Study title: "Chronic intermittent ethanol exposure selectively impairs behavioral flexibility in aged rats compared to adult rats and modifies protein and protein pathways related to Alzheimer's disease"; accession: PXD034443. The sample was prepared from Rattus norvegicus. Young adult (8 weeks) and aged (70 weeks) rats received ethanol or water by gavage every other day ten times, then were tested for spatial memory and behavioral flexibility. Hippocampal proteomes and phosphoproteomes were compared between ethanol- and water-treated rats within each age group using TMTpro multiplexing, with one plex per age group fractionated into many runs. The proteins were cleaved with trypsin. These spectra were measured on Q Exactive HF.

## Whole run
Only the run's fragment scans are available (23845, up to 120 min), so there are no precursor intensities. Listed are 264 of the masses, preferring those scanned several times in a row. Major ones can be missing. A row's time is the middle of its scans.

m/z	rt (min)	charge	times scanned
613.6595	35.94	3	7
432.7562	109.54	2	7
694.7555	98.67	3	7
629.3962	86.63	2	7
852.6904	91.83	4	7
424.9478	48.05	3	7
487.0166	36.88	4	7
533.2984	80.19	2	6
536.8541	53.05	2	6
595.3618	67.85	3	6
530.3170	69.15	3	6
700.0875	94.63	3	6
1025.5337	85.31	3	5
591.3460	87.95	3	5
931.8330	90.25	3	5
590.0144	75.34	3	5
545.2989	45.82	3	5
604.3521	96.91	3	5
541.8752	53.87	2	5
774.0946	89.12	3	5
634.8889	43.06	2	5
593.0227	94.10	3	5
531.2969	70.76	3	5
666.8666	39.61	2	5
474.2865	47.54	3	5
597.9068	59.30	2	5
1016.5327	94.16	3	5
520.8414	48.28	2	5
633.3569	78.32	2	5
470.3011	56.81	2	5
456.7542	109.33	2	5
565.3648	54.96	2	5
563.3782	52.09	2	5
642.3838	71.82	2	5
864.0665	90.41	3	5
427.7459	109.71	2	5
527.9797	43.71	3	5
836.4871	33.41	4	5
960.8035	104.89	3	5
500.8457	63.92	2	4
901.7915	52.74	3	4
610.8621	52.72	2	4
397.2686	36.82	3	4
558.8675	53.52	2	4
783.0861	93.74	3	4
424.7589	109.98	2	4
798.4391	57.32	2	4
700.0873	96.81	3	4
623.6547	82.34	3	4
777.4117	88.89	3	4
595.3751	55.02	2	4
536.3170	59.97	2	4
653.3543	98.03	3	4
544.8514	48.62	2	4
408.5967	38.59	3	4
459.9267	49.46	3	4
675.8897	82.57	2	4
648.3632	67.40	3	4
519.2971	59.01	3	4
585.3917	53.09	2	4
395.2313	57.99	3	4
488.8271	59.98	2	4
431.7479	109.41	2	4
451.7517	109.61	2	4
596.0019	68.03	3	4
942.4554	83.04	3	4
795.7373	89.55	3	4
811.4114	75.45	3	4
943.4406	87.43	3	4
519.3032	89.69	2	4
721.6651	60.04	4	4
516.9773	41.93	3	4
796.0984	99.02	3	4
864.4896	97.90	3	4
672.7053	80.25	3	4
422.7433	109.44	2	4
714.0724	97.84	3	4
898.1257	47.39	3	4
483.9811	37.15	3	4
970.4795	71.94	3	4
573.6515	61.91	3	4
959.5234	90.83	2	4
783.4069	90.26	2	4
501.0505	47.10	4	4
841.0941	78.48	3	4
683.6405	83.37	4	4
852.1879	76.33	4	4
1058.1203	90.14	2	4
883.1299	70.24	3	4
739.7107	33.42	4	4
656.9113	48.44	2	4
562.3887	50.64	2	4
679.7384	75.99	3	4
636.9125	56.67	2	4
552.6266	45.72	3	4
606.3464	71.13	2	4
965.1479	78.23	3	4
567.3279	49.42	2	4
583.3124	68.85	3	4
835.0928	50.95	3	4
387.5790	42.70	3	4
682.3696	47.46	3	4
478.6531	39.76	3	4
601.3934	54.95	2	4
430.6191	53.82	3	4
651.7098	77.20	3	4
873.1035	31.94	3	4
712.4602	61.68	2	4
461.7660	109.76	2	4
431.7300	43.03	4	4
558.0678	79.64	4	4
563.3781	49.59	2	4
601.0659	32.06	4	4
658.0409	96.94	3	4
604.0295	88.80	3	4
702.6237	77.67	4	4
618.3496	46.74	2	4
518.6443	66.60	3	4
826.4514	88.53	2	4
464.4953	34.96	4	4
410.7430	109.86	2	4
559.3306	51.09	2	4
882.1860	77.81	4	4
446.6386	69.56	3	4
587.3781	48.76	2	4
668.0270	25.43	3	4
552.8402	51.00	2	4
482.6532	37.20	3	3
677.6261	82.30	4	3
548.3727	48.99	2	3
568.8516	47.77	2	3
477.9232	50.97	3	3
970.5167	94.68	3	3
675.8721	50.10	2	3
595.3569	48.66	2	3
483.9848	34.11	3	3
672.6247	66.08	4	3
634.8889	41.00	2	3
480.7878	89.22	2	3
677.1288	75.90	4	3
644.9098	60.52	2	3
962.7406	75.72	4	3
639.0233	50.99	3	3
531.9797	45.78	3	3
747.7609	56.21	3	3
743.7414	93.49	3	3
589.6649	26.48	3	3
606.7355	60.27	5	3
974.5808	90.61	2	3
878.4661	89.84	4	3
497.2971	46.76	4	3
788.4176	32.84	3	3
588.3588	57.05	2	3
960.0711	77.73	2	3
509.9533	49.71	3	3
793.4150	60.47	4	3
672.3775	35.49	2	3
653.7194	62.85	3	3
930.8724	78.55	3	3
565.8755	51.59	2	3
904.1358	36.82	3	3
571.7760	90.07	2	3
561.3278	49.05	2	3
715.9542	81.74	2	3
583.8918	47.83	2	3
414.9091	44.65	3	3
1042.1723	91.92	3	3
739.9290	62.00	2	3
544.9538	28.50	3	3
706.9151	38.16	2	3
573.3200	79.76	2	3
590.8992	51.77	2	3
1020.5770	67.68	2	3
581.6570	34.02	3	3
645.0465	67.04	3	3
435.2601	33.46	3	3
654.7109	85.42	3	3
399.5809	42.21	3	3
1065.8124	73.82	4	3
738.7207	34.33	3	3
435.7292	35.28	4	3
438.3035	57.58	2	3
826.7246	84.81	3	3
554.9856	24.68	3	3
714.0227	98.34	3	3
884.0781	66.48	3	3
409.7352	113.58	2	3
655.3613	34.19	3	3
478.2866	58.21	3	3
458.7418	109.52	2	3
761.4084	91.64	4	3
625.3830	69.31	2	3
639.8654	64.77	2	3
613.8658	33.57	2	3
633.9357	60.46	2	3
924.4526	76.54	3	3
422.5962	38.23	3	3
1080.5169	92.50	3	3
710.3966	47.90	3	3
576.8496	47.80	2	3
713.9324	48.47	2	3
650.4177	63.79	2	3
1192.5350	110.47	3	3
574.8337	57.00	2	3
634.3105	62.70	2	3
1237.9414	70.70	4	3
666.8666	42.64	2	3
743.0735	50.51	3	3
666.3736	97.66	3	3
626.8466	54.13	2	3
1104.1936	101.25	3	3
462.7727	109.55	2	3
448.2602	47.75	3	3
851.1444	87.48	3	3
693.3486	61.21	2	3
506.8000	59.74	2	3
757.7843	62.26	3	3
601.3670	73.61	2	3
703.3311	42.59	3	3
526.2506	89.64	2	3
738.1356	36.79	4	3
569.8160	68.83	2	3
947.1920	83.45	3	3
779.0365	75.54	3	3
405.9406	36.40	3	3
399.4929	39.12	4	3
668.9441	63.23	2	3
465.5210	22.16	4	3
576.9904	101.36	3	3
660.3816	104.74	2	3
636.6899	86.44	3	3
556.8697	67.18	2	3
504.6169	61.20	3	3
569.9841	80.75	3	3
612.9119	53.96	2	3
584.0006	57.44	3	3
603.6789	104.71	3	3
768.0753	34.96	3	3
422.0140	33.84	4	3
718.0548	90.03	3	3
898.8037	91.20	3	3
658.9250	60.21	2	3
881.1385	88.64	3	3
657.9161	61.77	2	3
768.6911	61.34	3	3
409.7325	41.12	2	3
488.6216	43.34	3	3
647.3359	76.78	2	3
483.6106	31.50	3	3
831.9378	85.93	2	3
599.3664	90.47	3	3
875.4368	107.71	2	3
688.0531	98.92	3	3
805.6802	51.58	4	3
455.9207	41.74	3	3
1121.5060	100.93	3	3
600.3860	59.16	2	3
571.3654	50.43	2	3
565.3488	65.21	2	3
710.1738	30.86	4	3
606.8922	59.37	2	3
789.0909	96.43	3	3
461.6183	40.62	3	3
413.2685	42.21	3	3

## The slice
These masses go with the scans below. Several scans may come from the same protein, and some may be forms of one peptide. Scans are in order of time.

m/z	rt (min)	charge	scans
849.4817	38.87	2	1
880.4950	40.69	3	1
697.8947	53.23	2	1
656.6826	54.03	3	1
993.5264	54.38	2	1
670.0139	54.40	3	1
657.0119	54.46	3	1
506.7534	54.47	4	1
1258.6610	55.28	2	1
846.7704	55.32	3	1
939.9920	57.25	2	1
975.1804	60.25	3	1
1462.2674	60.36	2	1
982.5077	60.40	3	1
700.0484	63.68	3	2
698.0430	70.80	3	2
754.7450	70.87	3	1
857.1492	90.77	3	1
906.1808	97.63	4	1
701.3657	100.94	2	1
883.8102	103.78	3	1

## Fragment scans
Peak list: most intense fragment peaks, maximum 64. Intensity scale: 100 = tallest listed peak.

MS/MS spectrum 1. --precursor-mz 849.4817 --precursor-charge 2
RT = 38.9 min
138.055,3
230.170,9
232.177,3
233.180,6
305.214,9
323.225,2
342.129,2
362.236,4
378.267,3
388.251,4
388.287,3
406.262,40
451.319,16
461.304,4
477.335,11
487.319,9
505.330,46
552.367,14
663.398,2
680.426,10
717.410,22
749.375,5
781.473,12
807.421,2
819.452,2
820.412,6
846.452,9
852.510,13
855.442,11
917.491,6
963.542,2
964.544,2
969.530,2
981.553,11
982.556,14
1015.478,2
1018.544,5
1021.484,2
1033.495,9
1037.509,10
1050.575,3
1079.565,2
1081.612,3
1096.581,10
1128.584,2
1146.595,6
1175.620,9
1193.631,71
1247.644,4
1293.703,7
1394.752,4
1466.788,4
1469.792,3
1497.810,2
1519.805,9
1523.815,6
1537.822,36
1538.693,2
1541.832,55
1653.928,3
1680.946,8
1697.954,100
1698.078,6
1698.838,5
Peptide call: (tmtpro)-TVPN(deam)EATQTK(tmtpro)
Posterior probability: 99%
Protein: Neural cell adhesion molecule 1 (Ncam1, P13596)
Labelled peaks: 451.32 y_1, 552.37 y_2, 680.43 y_3, 781.47 y_4, 852.51 y_5, 981.55 y_6, 1096.58 y_7, 1193.63 y_8, 406.26 b_1, 505.33 b_2, 717.41 b_4, 846.45 b_5, 917.49 b_6, 1018.54 b_7, 1146.60 b_8, 1247.64 b_9, 663.40 y_3-NH3, 963.54 y_6-H2O, 1175.62 y_8-H2O, 487.32 b_2-H2O, 1128.58 b_8-H2O, 378.27 a_1, 477.34 a_2, 1697.95 precursor, 342.13 int(PN(deam)E), 305.21 tag ion

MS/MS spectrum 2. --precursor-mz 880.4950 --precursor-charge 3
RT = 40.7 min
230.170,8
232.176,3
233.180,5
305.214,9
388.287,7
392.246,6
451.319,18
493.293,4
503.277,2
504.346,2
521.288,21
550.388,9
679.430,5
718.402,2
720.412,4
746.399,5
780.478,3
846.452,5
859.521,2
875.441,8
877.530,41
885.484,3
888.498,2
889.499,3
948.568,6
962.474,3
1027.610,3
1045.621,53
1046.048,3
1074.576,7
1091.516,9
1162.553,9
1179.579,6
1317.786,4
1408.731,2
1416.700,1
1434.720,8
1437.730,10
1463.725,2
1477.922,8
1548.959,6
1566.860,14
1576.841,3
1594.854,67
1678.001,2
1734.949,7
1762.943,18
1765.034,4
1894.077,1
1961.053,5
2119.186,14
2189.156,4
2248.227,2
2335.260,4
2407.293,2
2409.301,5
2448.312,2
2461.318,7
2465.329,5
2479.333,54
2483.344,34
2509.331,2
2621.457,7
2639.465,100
Peptide call: (tmtpro)-SEPQESEAK(tmtpro)PAPTEVK(tmtpro)
Posterior probability: 99%
Protein: Neural cell adhesion molecule 1 (Ncam1, P13596)
Labelled peaks: 451.32 y_1, 550.39 y_2, 679.43 y_3, 780.48 y_4, 877.53 y_5, 948.57 y_6, 1045.62 y_7, 1477.92 y_8, 1548.96 y_9, 1678.00 y_10, 1765.03 y_11, 1894.08 y_12, 2119.19 y_14, 2248.23 y_15, 392.25 b_1, 521.29 b_2, 746.40 b_4, 875.44 b_5, 962.47 b_6, 1091.52 b_7, 1162.55 b_8, 1594.85 b_9, 846.45 b_10++, 1762.94 b_11, 1961.05 b_13, 2189.16 b_15, 859.52 y_5-H2O, 1027.61 y_7-H2O, 503.28 b_2-H2O, 1576.84 b_9-H2O, 493.29 a_2, 718.40 a_4, 1566.86 a_9, 1734.95 a_11, 2639.47 precursor, 504.35 int(AK(tmtpro)), 305.21 tag ion

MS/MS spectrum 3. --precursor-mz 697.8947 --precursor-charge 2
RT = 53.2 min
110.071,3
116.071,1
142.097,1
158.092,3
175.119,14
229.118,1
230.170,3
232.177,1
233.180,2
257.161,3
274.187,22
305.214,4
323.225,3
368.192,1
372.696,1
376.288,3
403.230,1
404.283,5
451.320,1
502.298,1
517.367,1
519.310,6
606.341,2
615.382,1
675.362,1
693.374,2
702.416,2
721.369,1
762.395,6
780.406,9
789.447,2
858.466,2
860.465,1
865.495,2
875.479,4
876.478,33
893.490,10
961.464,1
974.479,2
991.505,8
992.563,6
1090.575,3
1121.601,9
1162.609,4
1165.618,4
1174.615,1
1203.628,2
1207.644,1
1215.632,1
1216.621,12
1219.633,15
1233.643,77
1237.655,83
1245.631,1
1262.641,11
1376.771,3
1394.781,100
Peptide call: (tmtpro)-VDSSSLVEVR
Posterior probability: 99%
Protein: Ephrin type-A receptor 6 (Epha6, P54758)
Labelled peaks: 175.12 y_1, 274.19 y_2, 403.23 y_3, 502.30 y_4, 615.38 y_5, 702.42 y_6, 789.45 y_7, 876.48 y_8, 991.51 y_9, 404.28 b_1, 519.31 b_2, 606.34 b_3, 693.37 b_4, 780.41 b_5, 893.49 b_6, 992.56 b_7, 1121.60 b_8, 158.09 y_1-NH3, 257.16 y_2-NH3, 858.47 y_8-H2O, 974.48 y_9-NH3, 675.36 b_4-H2O, 762.40 b_5-H2O, 875.48 b_6-H2O, 376.29 a_1, 865.50 a_6, 1394.78 precursor, 305.21 tag ion

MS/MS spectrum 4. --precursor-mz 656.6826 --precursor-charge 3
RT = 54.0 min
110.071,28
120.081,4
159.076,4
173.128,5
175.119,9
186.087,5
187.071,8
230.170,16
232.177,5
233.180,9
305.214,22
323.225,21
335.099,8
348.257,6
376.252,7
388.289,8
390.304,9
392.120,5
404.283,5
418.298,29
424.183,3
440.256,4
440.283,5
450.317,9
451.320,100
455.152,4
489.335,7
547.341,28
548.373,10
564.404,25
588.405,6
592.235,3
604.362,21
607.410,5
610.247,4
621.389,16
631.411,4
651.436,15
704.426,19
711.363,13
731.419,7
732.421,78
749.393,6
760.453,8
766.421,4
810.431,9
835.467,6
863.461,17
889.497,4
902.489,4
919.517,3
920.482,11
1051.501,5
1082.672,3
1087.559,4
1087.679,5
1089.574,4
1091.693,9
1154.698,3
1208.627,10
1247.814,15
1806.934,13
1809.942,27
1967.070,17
Peptide call: (tmtpro)-LEGQMGED(-h2o)GNSIK(tmtpro)
Posterior probability: 75%
Close rivals: (tmtpro)-LEGQMGE(-h2o)DGNSIK(tmtpro) [10%]; other [15%]
Localization is not certain.
Protein: Neural cell adhesion molecule 1 (Ncam1, P13596)
Labelled peaks for the leading candidate: 451.32 y_1, 564.40 y_2, 651.44 y_3, 919.52 y_6, 418.30 b_1, 547.34 b_2, 604.36 b_3, 732.42 b_4, 863.46 b_5, 920.48 b_6, 390.30 a_1, 704.43 a_4, 835.47 a_5, 159.08 int(EG-CO), 186.09 int(GQ), 187.07 int(EG), 305.21 tag ion

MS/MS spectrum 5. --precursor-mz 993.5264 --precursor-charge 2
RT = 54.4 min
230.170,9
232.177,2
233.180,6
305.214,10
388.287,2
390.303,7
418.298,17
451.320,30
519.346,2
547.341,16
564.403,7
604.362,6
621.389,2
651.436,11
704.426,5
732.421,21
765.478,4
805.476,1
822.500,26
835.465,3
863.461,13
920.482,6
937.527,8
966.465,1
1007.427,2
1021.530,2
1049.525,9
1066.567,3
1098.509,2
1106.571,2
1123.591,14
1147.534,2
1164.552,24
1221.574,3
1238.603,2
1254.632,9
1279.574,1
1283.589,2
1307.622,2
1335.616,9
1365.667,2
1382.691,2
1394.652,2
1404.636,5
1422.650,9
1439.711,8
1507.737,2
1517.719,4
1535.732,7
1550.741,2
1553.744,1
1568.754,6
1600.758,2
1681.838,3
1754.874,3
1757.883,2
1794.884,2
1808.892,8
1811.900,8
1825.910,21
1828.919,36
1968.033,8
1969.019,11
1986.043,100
Peptide call: (tmtpro)-LEGQMGEDGNSIK(tmtpro)
Posterior probability: 99%
Protein: Neural cell adhesion molecule 1 (Ncam1, P13596)
Labelled peaks: 451.32 y_1, 564.40 y_2, 651.44 y_3, 765.48 y_4, 822.50 y_5, 937.53 y_6, 1066.57 y_7, 1123.59 y_8, 1254.63 y_9, 1382.69 y_10, 1439.71 y_11, 1568.75 y_12, 418.30 b_1, 547.34 b_2, 604.36 b_3, 732.42 b_4, 863.46 b_5, 920.48 b_6, 1049.53 b_7, 1164.55 b_8, 1221.57 b_9, 1335.62 b_10, 1422.65 b_11, 1535.73 b_12, 805.48 y_5-NH3, 1106.57 y_8-NH3, 1365.67 y_10-NH3, 1550.74 y_12-H2O, 1147.53 b_8-NH3, 1404.64 b_11-H2O, 1517.72 b_12-H2O, 390.30 a_1, 519.35 a_2, 704.43 a_4, 835.47 a_5, 1021.53 a_7, 1307.62 a_10, 1394.65 a_11, 1507.74 a_12, 1986.04 precursor, 305.21 tag ion

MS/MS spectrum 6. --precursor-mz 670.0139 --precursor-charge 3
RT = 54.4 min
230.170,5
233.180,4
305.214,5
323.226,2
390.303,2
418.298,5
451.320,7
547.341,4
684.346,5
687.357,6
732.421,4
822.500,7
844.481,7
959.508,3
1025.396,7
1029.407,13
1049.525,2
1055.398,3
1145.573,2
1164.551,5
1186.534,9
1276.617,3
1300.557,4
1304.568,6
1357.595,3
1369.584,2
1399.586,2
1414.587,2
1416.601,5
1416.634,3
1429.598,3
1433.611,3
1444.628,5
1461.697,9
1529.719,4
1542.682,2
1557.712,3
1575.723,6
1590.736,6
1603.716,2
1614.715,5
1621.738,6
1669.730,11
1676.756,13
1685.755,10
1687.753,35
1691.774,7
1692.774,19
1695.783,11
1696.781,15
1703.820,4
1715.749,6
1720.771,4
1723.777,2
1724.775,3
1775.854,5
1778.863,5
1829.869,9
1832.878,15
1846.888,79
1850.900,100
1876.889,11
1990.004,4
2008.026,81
Peptide call: (tmtpro)-LEGQMGEDGNSIK(tmtpro) plus a sodium ion in place of a proton (+21.982 Da), site not determined
Posterior probability: 40%
Close rivals: other [60%]
Protein: Neural cell adhesion molecule 1 (Ncam1, P13596), if the peptide is right
Labelled peaks: 451.32 y_1, 822.50 y_5, 959.51 y_6, 1145.57 y_8, 1276.62 y_9, 1461.70 y_11, 1590.74 y_12, 418.30 b_1, 547.34 b_2, 732.42 b_4, 1049.53 b_7, 1186.53 b_8, 1357.60 b_10, 1444.63 b_11, 1557.71 b_12, 390.30 a_1, 1416.63 a_11, 1529.72 a_12, 2008.03 precursor, 305.21 tag ion

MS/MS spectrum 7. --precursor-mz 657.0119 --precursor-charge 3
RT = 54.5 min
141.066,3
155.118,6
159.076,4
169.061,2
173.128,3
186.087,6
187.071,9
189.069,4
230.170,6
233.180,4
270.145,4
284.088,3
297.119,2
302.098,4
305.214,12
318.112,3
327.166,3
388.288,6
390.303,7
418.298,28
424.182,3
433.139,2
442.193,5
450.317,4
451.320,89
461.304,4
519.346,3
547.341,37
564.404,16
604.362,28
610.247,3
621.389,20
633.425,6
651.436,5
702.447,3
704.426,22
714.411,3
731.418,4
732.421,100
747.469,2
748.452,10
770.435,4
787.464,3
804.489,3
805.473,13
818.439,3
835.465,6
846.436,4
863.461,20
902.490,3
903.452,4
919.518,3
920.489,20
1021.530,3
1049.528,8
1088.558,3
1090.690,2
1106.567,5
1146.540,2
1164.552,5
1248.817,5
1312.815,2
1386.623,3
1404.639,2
Relative to scan 5, the neutral mass is about 17.02 Da lighter. The peaks in common include scan 5's b_4, b_5, b_6, b_7, b_8, y_1, y_2 and y_3. Moved by the same mass: scan 5's y_4 to 748.45, y_5 to 805.47, y_8 to 1106.57.
Peptide call: (tmtpro)-LEGQMGEDGN(-nh3)SIK(tmtpro)
Posterior probability: 75%
Close rivals: other [25%]
Protein: Neural cell adhesion molecule 1 (Ncam1, P13596), if the peptide is right
Labelled peaks: 451.32 y_1, 564.40 y_2, 651.44 y_3, 748.45 y_4, 805.47 y_5, 1106.57 y_8, 418.30 b_1, 547.34 b_2, 604.36 b_3, 732.42 b_4, 863.46 b_5, 920.49 b_6, 1049.53 b_7, 1164.55 b_8, 633.43 y_3-H2O, 787.46 y_5-H2O, 1088.56 y_8-H2O, 714.41 b_4-H2O, 846.44 b_5-NH3, 903.45 b_6-NH3, 1146.54 b_8-H2O, 390.30 a_1, 519.35 a_2, 704.43 a_4, 835.47 a_5, 1021.53 a_7, 159.08 int(EG-CO), 169.06 int(EG-H2O), 186.09 int(GQ), 187.07 int(EG), 189.07 int(MG), 284.09 int(GED-H2O), 302.10 int(GED), 318.11 int(MGE), 433.14 int(MGED), 305.21 tag ion

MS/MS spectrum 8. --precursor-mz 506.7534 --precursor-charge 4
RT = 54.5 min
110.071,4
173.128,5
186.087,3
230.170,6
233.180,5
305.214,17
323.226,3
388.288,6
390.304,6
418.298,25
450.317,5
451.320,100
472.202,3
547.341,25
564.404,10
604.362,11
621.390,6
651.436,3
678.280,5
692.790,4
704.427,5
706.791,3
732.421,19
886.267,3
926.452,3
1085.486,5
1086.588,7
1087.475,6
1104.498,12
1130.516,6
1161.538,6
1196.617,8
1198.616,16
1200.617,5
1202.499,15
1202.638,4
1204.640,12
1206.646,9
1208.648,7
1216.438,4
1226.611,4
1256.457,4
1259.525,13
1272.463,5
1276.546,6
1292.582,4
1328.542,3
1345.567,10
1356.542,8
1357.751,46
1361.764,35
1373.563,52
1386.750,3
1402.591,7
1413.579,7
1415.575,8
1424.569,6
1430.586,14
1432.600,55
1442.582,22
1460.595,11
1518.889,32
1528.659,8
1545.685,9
Compared with scan 5, the neutral mass is about 37.95 Da heavier. The peaks in common include that scan's b_1, b_2, b_3, b_4, y_1, y_2 and y_3. Moved by the same mass: that scan's b_7 to 1087.48, b_8 to 1202.50, b_9 to 1259.53, b_10 to 1373.56, b_11 to 1460.60.
Peptide call: (tmtpro)-LEGQMGEDGNSIK(tmtpro) + a calcium ion in place of two protons (+37.947 Da) (site open)
Posterior probability: 90%
Protein: Neural cell adhesion molecule 1 (Ncam1, P13596)
Labelled peaks: 451.32 y_1, 564.40 y_2, 651.44 y_3, 1161.54 y_8, 1292.58 y_9, 418.30 b_1, 547.34 b_2, 604.36 b_3, 732.42 b_4, 1087.48 b_7, 1202.50 b_8, 1259.53 b_9, 1373.56 b_10, 1460.60 b_11, 1356.54 b_10-NH3, 1442.58 b_11-H2O, 390.30 a_1, 704.43 a_4, 1345.57 a_10, 1432.60 a_11, 186.09 int(GQ), 305.21 tag ion

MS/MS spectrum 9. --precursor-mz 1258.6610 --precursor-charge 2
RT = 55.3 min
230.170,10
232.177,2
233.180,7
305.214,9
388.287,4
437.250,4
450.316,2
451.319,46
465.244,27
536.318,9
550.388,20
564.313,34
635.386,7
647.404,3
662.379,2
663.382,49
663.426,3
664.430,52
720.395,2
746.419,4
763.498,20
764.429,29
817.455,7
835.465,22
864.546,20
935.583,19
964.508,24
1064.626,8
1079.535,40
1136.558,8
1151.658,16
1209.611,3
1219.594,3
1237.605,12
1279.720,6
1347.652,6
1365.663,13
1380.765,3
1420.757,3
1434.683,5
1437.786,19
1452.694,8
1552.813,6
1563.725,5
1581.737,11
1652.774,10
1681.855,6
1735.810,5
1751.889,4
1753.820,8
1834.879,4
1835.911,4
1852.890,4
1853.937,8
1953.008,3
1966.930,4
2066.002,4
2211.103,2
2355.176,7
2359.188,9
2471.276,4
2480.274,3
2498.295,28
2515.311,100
Peptide call: (tmtpro)-C(cam)VVTAEDGTQSEATVNVK(tmtpro)
Posterior probability: 99%
Protein: Neural cell adhesion molecule 1 (Ncam1, P13596)
Labelled peaks: 451.32 y_1, 550.39 y_2, 664.43 y_3, 763.50 y_4, 864.55 y_5, 935.58 y_6, 1064.63 y_7, 1151.66 y_8, 1279.72 y_9, 1380.77 y_10, 1437.79 y_11, 1552.81 y_12, 1681.86 y_13, 1853.94 y_15, 1953.01 y_16, 465.24 b_1, 564.31 b_2, 663.38 b_3, 764.43 b_4, 835.47 b_5, 964.51 b_6, 1079.54 b_7, 1136.56 b_8, 1237.61 b_9, 1365.66 b_10, 1452.69 b_11, 1581.74 b_12, 1652.77 b_13, 1753.82 b_14, 1852.89 b_15, 1966.93 b_16, 2066.00 b_17, 647.40 y_3-NH3, 1420.76 y_11-NH3, 746.42 b_4-H2O, 817.46 b_5-H2O, 1219.59 b_9-H2O, 1347.65 b_10-H2O, 1434.68 b_11-H2O, 1563.73 b_12-H2O, 1735.81 b_14-H2O, 1834.88 b_15-H2O, 437.25 a_1, 536.32 a_2, 635.39 a_3, 1209.61 a_9, 305.21 tag ion

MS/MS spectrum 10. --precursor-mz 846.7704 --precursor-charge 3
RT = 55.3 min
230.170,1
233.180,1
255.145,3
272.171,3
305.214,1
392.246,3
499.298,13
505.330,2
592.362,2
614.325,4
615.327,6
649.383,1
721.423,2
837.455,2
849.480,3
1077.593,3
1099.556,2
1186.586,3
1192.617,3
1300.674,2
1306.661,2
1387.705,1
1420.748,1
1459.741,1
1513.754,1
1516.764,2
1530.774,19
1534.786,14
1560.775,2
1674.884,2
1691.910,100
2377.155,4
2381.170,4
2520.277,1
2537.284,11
Peptide call: (tmtpro)-C(cam)VVTAEDGTQSEATVNVK(tmtpro), carrying a sodium ion in place of a proton (+21.982 Da) at an undetermined site
Posterior probability: 40%
Close rivals: other [60%]
Protein: Neural cell adhesion molecule 1 (Ncam1, P13596), if the peptide is right
Labelled peaks: 1459.74 y_11, 305.21 tag ion

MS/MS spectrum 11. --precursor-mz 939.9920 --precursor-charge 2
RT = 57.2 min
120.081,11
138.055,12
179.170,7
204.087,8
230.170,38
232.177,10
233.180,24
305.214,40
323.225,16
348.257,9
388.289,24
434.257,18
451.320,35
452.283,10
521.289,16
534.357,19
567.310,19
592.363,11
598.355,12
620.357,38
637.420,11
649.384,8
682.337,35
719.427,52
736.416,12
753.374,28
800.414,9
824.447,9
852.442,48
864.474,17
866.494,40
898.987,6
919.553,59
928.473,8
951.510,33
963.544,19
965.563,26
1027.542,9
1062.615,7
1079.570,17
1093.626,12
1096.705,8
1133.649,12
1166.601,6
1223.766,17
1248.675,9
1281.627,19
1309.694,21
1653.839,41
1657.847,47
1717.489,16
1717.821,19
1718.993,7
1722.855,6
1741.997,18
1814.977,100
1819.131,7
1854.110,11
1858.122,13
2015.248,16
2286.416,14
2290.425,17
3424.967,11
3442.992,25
Peptide call: (tmtpro)-FDDAVVQSDM(ox)K(tmtpro)
Posterior probability: 99%
Protein: Heat shock cognate 71 kDa protein (Hspa8, P63018)
Labelled peaks: 451.32 y_1, 598.36 y_2, 800.41 y_4, 928.47 y_5, 1027.54 y_6, 452.28 b_1, 567.31 b_2, 682.34 b_3, 753.37 b_4, 852.44 b_5, 951.51 b_6, 1079.57 b_7, 1166.60 b_8, 1281.63 b_9, 534.36 y_2-CH4SO, 649.38 y_3-CH4SO, 736.42 y_4-CH4SO, 864.47 y_5-CH4SO, 963.54 y_6-CH4SO, 1062.62 y_7-CH4SO, 1133.65 y_8-CH4SO, 1248.68 y_9-CH4SO, 824.45 a_5, 120.08 imm F, 305.21 tag ion

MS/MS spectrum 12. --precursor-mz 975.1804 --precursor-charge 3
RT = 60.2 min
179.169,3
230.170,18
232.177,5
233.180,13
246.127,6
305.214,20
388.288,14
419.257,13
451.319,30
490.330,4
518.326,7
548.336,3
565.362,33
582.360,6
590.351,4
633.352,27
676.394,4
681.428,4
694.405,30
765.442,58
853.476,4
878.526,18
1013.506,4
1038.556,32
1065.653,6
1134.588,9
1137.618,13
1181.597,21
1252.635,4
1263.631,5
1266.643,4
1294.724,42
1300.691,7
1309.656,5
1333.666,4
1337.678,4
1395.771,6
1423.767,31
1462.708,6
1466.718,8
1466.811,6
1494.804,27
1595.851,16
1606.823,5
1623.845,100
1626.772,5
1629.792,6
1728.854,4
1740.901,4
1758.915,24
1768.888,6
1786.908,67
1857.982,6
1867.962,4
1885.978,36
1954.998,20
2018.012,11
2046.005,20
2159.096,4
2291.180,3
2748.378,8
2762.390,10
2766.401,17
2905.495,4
Peptide call: (tmtpro)-NVDK(tmtpro)NDEAEYVC(cam)IAENK(tmtpro)
Posterior probability: 99%
Protein: Neural cell adhesion molecule 1 (Ncam1, P13596)
Labelled peaks: 451.32 y_1, 565.36 y_2, 694.41 y_3, 765.44 y_4, 878.53 y_5, 1038.56 y_6, 1137.62 y_7, 1300.69 y_8, 2291.18 y_14, 419.26 b_1, 518.33 b_2, 633.35 b_3, 1065.65 b_4, 590.35 b_5++, 1294.72 b_6, 1423.77 b_7, 1494.80 b_8, 1623.85 b_9, 1786.91 b_10, 1885.98 b_11, 2046.01 b_12, 2159.10 b_13, 548.34 y_2-NH3, 676.39 y_3-H2O, 1606.82 b_9-NH3, 1768.89 b_10-H2O, 1867.96 b_11-H2O, 490.33 a_2, 1395.77 a_7, 1466.81 a_8, 1595.85 a_9, 1758.92 a_10, 1857.98 a_11, 2018.01 a_12, 305.21 tag ion

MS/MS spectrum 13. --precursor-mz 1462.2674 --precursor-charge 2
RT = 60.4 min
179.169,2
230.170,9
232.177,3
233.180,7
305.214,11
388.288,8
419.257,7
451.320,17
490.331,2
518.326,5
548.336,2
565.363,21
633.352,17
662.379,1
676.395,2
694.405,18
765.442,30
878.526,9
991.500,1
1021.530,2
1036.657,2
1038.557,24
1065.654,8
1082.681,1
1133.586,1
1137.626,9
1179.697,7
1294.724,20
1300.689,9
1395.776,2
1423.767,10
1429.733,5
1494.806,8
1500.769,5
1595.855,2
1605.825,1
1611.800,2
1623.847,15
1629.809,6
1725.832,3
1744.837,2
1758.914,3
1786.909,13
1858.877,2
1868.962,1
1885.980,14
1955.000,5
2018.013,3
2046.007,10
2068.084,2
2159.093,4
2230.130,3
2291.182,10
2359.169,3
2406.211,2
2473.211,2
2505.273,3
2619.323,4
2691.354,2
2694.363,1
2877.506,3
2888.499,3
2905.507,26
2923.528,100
The same neutral mass as scan 12, in a different charge state and at about the same time. Shared peaks include scan 12's y_2, y_3, y_4, y_5, y_6, y_7, y_8 and y_14.
Peptide call: (tmtpro)-NVDK(tmtpro)NDEAEYVC(cam)IAENK(tmtpro)
Posterior probability: 99%
Protein: Neural cell adhesion molecule 1 (Ncam1, P13596)
Labelled peaks: 451.32 y_1, 565.36 y_2, 694.41 y_3, 765.44 y_4, 878.53 y_5, 1038.56 y_6, 1137.63 y_7, 1300.69 y_8, 1429.73 y_9, 1500.77 y_10, 1629.81 y_11, 1744.84 y_12, 1858.88 y_13, 2291.18 y_14, 2406.21 y_15, 2505.27 y_16, 419.26 b_1, 518.33 b_2, 633.35 b_3, 1065.65 b_4, 1179.70 b_5, 1294.72 b_6, 1423.77 b_7, 1494.81 b_8, 1623.85 b_9, 1786.91 b_10, 1885.98 b_11, 2046.01 b_12, 2159.09 b_13, 2230.13 b_14, 2359.17 b_15, 2473.21 b_16, 548.34 y_2-NH3, 676.40 y_3-H2O, 1021.53 y_6-NH3, 1611.80 y_11-H2O, 1605.83 b_9-H2O, 1868.96 b_11-NH3, 490.33 a_2, 1395.78 a_7, 1595.86 a_9, 1758.91 a_10, 2018.01 a_12, 2923.53 precursor, 662.38 int(DK(tmtpro)N), 305.21 tag ion

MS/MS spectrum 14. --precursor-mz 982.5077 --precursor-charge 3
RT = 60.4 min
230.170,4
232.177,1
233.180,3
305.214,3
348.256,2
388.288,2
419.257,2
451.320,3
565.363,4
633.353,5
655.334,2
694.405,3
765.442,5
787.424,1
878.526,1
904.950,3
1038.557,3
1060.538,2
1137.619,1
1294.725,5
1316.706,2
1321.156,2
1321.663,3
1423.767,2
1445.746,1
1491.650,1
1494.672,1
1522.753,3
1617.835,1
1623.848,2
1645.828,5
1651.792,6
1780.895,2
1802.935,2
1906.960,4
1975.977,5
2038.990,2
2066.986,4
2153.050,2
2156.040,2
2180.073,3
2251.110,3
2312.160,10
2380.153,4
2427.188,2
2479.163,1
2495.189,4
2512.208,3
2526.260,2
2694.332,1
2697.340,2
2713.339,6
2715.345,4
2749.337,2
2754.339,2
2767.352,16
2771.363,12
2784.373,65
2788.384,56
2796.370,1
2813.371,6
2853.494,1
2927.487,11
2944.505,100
Peptide call: (tmtpro)-NVDK(tmtpro)NDEAEYVC(cam)IAENK(tmtpro) with a sodium ion in place of a proton (+21.982 Da); the site is not settled
Posterior probability: 40%
Close rivals: other [60%]
Protein: Neural cell adhesion molecule 1 (Ncam1, P13596), if the peptide is right
Labelled peaks: 451.32 y_1, 565.36 y_2, 694.41 y_3, 765.44 y_4, 878.53 y_5, 1038.56 y_6, 1137.62 y_7, 1522.75 y_10, 1651.79 y_11, 419.26 b_1, 633.35 b_3, 1294.73 b_6, 1423.77 b_7, 1645.83 b_9, 904.95 b_10++, 2495.19 b_16, 1617.84 a_9, 305.21 tag ion

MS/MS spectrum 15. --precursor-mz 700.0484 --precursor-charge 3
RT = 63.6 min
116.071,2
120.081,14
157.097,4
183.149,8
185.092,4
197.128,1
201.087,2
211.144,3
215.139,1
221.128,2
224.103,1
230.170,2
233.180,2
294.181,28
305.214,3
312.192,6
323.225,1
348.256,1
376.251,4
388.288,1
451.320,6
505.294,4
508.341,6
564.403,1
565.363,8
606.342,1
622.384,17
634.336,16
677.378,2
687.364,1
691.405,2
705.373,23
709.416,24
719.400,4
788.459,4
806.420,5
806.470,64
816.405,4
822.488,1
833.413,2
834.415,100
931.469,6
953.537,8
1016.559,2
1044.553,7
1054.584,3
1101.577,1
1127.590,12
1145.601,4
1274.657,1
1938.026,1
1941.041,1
Peptide call: (tmtpro)-AEEAEPITFPSGGGK(tmtpro)
Posterior probability: 99%
Protein: Striatin-3 (Strn3, P58405)
Labelled peaks: 451.32 y_1, 508.34 y_2, 565.36 y_3, 622.38 y_4, 709.42 y_5, 806.47 y_6, 953.54 y_7, 1054.58 y_8, 376.25 b_1, 505.29 b_2, 634.34 b_3, 705.37 b_4, 834.42 b_5, 931.47 b_6, 1044.55 b_7, 1145.60 b_8, 691.41 y_5-H2O, 788.46 y_6-H2O, 687.36 b_4-H2O, 816.41 b_5-H2O, 1127.59 b_8-H2O, 1274.66 b_9-H2O, 348.26 a_1, 606.34 a_3, 677.38 a_4, 806.42 a_5, 1016.56 a_7, 157.10 int(PS-CO), 183.15 int(PI-CO), 185.09 int(PS), 197.13 int(IT-H2O), 201.09 int(EA), 211.14 int(PI), 215.14 int(IT), 294.18 int(PIT-H2O), 312.19 int(PIT), 120.08 imm F, 305.21 tag ion

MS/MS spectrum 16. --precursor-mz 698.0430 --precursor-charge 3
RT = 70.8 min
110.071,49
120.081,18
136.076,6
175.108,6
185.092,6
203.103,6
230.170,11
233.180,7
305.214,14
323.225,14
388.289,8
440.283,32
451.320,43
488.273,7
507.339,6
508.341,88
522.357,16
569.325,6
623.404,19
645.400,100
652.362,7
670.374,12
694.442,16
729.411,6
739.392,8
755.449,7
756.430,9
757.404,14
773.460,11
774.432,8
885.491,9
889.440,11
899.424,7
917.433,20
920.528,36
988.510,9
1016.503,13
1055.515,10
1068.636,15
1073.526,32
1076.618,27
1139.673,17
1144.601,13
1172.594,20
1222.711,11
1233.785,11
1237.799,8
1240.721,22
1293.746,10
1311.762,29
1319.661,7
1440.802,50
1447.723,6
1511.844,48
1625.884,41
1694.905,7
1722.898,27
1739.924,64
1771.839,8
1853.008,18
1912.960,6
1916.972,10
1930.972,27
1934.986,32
Peptide call: (tmtpro)-TTYSC(cam)VGVFQHGK(tmtpro)
Posterior probability: 98%
Protein: Heat shock cognate 71 kDa protein (Hspa8, P63018) (or a close relative)
Labelled peaks: 451.32 y_1, 508.34 y_2, 645.40 y_3, 773.46 y_4, 920.53 y_5, 1076.62 y_7, 670.37 b_3, 757.40 b_4, 917.43 b_5, 1016.50 b_6, 1073.53 b_7, 1172.59 b_8, 1319.66 b_9, 1447.72 b_10, 755.45 y_4-H2O, 756.43 y_4-NH3, 652.36 b_3-H2O, 739.39 b_4-H2O, 899.42 b_5-H2O, 1055.52 b_7-H2O, 729.41 a_4, 889.44 a_5, 988.51 a_6, 1144.60 a_8, 110.07 imm H, 120.08 imm F, 136.08 imm Y, 305.21 tag ion

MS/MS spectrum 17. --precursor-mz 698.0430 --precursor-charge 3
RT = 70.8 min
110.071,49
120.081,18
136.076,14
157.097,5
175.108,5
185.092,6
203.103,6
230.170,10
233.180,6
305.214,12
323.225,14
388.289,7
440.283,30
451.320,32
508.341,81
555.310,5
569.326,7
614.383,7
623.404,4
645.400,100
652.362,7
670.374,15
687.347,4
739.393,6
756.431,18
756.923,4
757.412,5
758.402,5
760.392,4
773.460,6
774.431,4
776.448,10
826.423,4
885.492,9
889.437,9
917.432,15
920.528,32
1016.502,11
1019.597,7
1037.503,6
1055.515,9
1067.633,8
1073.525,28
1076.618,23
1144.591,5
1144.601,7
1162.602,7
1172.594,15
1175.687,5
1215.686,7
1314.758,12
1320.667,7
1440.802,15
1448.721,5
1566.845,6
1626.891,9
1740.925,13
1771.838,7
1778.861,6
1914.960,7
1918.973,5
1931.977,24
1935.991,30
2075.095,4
Same precursor as scan 16 and at about the same time. Recurring here: that scan's b_7, b_8, y_1, y_2, y_3, y_4, y_5 and y_7.
Peptide call: (tmtpro)-TTYSC(cam)VGVFQHGK(tmtpro)
Posterior probability: 98%
Protein: Heat shock cognate 71 kDa protein (Hspa8, P63018) (or a close relative)
Labelled peaks: 451.32 y_1, 508.34 y_2, 645.40 y_3, 773.46 y_4, 920.53 y_5, 1019.60 y_6, 1076.62 y_7, 1175.69 y_8, 670.37 b_3, 757.41 b_4, 917.43 b_5, 1016.50 b_6, 1073.53 b_7, 1172.59 b_8, 756.43 y_4-NH3, 652.36 b_3-H2O, 739.39 b_4-H2O, 1055.52 b_7-H2O, 889.44 a_5, 1144.60 a_8, 157.10 int(VG), 110.07 imm H, 120.08 imm F, 136.08 imm Y, 305.21 tag ion

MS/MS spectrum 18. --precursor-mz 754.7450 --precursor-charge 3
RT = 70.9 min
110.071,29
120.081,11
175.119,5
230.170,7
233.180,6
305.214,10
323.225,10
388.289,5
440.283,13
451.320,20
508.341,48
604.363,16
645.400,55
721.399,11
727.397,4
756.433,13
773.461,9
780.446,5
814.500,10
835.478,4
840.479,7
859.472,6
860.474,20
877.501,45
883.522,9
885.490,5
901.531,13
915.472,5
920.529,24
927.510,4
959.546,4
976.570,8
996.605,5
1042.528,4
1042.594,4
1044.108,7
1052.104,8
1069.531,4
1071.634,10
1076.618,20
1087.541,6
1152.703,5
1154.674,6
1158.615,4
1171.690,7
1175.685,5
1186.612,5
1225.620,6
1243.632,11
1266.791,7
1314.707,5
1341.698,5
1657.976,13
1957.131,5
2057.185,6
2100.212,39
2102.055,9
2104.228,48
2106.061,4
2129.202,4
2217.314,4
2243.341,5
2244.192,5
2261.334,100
Against scan 16, this peptide measures about 170.11 Da heavier. The peaks in common include scan 16's y_1, y_2, y_3, y_4, y_5 and y_7. Shifted by that mass: that scan's b_3 to 840.48 (b_5 here), b_4 to 927.51 (b_6 here), b_5 to 1087.54 (b_7 here), b_6 to 1186.61 (b_8 here), b_7 to 1243.63 (b_9 here).
Peptide call: (tmtpro)-LGTTYSC(cam)VGVFQHGK(tmtpro)
Posterior probability: 99%
Protein: Heat shock cognate 71 kDa protein (Hspa8, P63018) (or a close relative)
Labelled peaks: 451.32 y_1, 508.34 y_2, 645.40 y_3, 773.46 y_4, 920.53 y_5, 1076.62 y_7, 1175.69 y_8, 840.48 b_5, 927.51 b_6, 1087.54 b_7, 1186.61 b_8, 1243.63 b_9, 756.43 y_4-NH3, 1069.53 b_7-H2O, 1225.62 b_9-H2O, 1158.62 a_8, 110.07 imm H, 120.08 imm F, 305.21 tag ion

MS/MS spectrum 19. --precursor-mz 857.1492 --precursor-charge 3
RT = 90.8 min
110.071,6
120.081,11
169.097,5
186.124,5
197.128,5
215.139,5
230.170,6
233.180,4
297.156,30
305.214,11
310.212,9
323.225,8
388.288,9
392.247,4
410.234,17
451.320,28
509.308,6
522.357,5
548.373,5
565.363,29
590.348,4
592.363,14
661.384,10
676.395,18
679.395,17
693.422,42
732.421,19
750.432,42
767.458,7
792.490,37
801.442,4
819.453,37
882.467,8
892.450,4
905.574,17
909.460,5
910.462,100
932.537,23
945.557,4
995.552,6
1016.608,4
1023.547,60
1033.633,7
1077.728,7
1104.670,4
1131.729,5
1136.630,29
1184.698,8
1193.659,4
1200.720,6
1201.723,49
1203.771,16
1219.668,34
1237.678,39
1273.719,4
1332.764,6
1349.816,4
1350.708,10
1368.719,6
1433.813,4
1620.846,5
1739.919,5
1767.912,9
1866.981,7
Peptide call: (tmtpro)-SSLSAC(cam)IITMPAQLVQNK(tmtpro)
Posterior probability: 99%
Protein: Elongator complex protein 4 (Elp4, F1M086)
Labelled peaks: 451.32 y_1, 565.36 y_2, 693.42 y_3, 792.49 y_4, 905.57 y_5, 1033.63 y_6, 1104.67 y_7, 1201.72 y_8, 1332.76 y_9, 1433.81 y_10, 392.25 b_1, 592.36 b_3, 679.40 b_4, 750.43 b_5, 910.46 b_6, 1023.55 b_7, 1136.63 b_8, 1237.68 b_9, 1368.72 b_10, 676.40 y_3-NH3, 1016.61 y_6-NH3, 1184.70 y_8-NH3, 661.38 b_4-H2O, 732.42 b_5-H2O, 892.45 b_6-H2O, 1219.67 b_9-H2O, 1350.71 b_10-H2O, 882.47 a_6, 995.55 a_7, 169.10 int(PA), 197.13 int(IT-H2O), 215.14 int(IT), 297.16 int(PAQ), 509.31 int(PAQLV), 305.21 tag ion

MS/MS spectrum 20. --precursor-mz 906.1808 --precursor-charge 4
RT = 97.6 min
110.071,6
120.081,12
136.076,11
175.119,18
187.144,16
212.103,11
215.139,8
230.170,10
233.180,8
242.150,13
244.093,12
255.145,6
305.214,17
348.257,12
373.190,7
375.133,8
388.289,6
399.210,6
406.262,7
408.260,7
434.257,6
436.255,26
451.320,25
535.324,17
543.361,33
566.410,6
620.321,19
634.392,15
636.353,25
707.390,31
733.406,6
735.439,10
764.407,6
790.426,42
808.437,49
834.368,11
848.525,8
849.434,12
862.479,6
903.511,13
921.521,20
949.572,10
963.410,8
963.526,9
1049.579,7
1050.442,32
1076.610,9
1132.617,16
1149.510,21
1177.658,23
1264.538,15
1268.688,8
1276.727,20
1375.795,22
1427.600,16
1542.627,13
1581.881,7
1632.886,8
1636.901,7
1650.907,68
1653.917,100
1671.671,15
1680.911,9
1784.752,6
Peptide call: (tmtpro)-TTEATLQTIQDMVTIEDYDVSEC(cam)FQHSR
Posterior probability: 99%
Protein: SLIT-ROBO Rho GTPase-activating protein 1 (Srgap1, F1M287)
Labelled peaks: 175.12 y_1, 399.21 y_3, 834.37 y_6, 963.41 y_7, 1050.44 y_8, 1149.51 y_9, 1264.54 y_10, 1427.60 y_11, 1542.63 y_12, 1671.67 y_13, 1784.75 y_14, 406.26 b_1, 636.35 b_3, 707.39 b_4, 808.44 b_5, 921.52 b_6, 1049.58 b_7, 790.43 b_5-H2O, 903.51 b_6-H2O, 1132.62 b_8-H2O, 375.13 int(QDM), 110.07 imm H, 120.08 imm F, 136.08 imm Y, 305.21 tag ion
Further peaks fit a co-eluting peptide: (tmtpro)-MVVTLTFGDVVAVR/2 at m/z 906.03, with 535.32 b_2, 543.36 y_5, 634.39 b_3, 735.44 b_4, 848.53 b_5, 862.48 y_8, 949.57 b_6, 963.53 y_9, 1076.61 y_10, 1177.66 y_11, 1268.69 b_9, 1276.73 y_12, 1375.80 y_13

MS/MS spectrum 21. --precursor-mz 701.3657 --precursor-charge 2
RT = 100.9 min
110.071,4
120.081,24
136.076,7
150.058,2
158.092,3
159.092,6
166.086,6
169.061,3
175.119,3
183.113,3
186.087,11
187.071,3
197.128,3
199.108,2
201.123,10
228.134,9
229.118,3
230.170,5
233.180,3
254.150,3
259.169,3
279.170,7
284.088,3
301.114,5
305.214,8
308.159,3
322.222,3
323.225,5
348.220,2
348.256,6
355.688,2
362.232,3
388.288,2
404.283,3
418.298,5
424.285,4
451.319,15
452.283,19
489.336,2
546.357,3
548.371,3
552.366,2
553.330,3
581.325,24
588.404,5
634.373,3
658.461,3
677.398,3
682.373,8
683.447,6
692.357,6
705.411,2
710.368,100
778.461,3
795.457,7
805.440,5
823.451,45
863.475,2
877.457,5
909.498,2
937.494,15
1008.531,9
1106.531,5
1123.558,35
Peptide call: (tmtpro)-FEELNADLF
Posterior probability: 99%
Protein: Heat shock cognate 71 kDa protein (Hspa8, P63018) (or a close relative)
Labelled peaks: 166.09 y_1, 279.17 y_2, 692.36 y_6, 452.28 b_1, 581.33 b_2, 710.37 b_3, 823.45 b_4, 937.49 b_5, 1008.53 b_6, 1123.56 b_7, 805.44 b_4-H2O, 1106.53 b_7-NH3, 424.29 a_1, 553.33 a_2, 682.37 a_3, 795.46 a_4, 909.50 a_5, 158.09 int(NA-CO), 186.09 int(NA), 187.07 int(AD), 201.12 int(DL-CO), 228.13 int(LN), 229.12 int(DL), 301.11 int(NAD), 120.08 imm F, 305.21 tag ion

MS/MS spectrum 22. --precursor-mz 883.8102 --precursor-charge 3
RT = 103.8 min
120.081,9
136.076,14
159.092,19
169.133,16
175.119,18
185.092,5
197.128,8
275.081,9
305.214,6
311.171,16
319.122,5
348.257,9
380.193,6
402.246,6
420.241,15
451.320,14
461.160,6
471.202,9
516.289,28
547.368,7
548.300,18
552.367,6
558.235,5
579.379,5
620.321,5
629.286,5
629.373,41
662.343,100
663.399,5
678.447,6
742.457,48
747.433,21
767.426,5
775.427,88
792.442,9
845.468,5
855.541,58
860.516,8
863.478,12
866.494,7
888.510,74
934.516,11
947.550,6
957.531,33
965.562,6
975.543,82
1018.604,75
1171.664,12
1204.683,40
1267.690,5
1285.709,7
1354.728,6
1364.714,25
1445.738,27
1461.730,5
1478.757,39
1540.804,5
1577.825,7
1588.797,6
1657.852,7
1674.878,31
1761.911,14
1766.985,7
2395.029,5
Peptide call: (tmtpro)-DQNLLSPVNC(cam)WYLLLNQVR
Posterior probability: 99%
Protein: SLIT-ROBO Rho GTPase-activating protein 1 (Srgap1, F1M287)
Labelled peaks: 175.12 y_1, 402.25 y_3, 516.29 y_4, 629.37 y_5, 742.46 y_6, 855.54 y_7, 1018.60 y_8, 1204.68 y_9, 1364.71 y_10, 1478.76 y_11, 1577.83 y_12, 1674.88 y_13, 1761.91 y_14, 420.24 b_1, 548.30 b_2, 662.34 b_3, 775.43 b_4, 888.51 b_5, 975.54 b_6, 1171.66 b_8, 1285.71 b_9, 1445.74 b_10, 1461.73 y_11-NH3, 1657.85 y_13-NH3, 957.53 b_6-H2O, 1267.69 b_9-H2O, 747.43 a_4, 860.52 a_5, 947.55 a_6, 169.13 int(PV-CO), 185.09 int(SP), 197.13 int(PV), 275.08 int(NC(cam)), 311.17 int(PVN), 461.16 int(NC(cam)W), 471.20 int(PVNC(cam)), 136.08 imm Y, 159.09 imm W, 305.21 tag ion

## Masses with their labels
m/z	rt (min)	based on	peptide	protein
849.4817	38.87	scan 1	(tmtpro)-TVPN(deam)EATQTK(tmtpro)	Ncam1
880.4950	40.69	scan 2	(tmtpro)-SEPQESEAK(tmtpro)PAPTEVK(tmtpro)	Ncam1
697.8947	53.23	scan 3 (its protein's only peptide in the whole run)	(tmtpro)-VDSSSLVEVR	Epha6 (rests on one peptide)
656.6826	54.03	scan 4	(tmtpro)-LEGQMGED(-h2o)GNSIK(tmtpro) (site uncertain)	Ncam1
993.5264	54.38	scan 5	(tmtpro)-LEGQMGEDGNSIK(tmtpro)	Ncam1
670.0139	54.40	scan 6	(tmtpro)-LEGQMGEDGNSIK(tmtpro) + a sodium ion in place of a proton (+21.982 Da) (site open) (only a guess)	Ncam1, if the peptide is right
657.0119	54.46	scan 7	(tmtpro)-LEGQMGEDGN(-nh3)SIK(tmtpro) (uncertain)	Ncam1, if the peptide is right
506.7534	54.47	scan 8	(tmtpro)-LEGQMGEDGNSIK(tmtpro) with a calcium ion in place of two protons (+37.947 Da) (unlocalised)	Ncam1
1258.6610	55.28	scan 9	(tmtpro)-C(cam)VVTAEDGTQSEATVNVK(tmtpro)	Ncam1
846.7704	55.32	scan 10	(tmtpro)-C(cam)VVTAEDGTQSEATVNVK(tmtpro) with a sodium ion in place of a proton (+21.982 Da) (unlocalised) (only a guess)	Ncam1, if the peptide is right
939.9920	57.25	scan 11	(tmtpro)-FDDAVVQSDM(ox)K(tmtpro)	Hspa8
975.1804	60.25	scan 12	(tmtpro)-NVDK(tmtpro)NDEAEYVC(cam)IAENK(tmtpro)	Ncam1
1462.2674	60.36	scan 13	(tmtpro)-NVDK(tmtpro)NDEAEYVC(cam)IAENK(tmtpro)	Ncam1
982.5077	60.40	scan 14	(tmtpro)-NVDK(tmtpro)NDEAEYVC(cam)IAENK(tmtpro) plus a sodium ion in place of a proton (+21.982 Da), site not determined (only a guess)	Ncam1, if the peptide is right
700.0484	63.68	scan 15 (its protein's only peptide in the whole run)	(tmtpro)-AEEAEPITFPSGGGK(tmtpro)	Strn3 (rests on one peptide)
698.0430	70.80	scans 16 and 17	(tmtpro)-TTYSC(cam)VGVFQHGK(tmtpro)	Hspa8 (or a close relative)
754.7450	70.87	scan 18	(tmtpro)-LGTTYSC(cam)VGVFQHGK(tmtpro)	Hspa8 (or a close relative)
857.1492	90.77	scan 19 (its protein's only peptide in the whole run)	(tmtpro)-SSLSAC(cam)IITMPAQLVQNK(tmtpro)	Elp4 (rests on one peptide)
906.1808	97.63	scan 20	(tmtpro)-TTEATLQTIQDMVTIEDYDVSEC(cam)FQHSR	Srgap1
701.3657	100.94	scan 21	(tmtpro)-FEELNADLF	Hspa8 (or a close relative)
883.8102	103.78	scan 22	(tmtpro)-DQNLLSPVNC(cam)WYLLLNQVR	Srgap1

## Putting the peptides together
- Scans 1, 2, 4, 5, 8, 9, 12 and 13: 5 peptides of Neural cell adhesion molecule 1 (Ncam1, P13596). These scans cover residues 96-113, 277-293, 617-629 and 827-852 of its 858 residues. Scans 6, 7, 10 and 14 may belong here too.
- Scans 11, 16, 17, 18 and 21: 4 peptides of Heat shock cognate 71 kDa protein (Hspa8, P63018). These scans cover residues 11-25, 78-88 and 302-310 of its 646 residues. 3 of the peptides could also come from a close relative.
- Scans 20 and 22: 2 peptides of SLIT-ROBO Rho GTPase-activating protein 1 (Srgap1, F1M287). These scans cover residues 90-108 and 379-406 of its 1085 residues.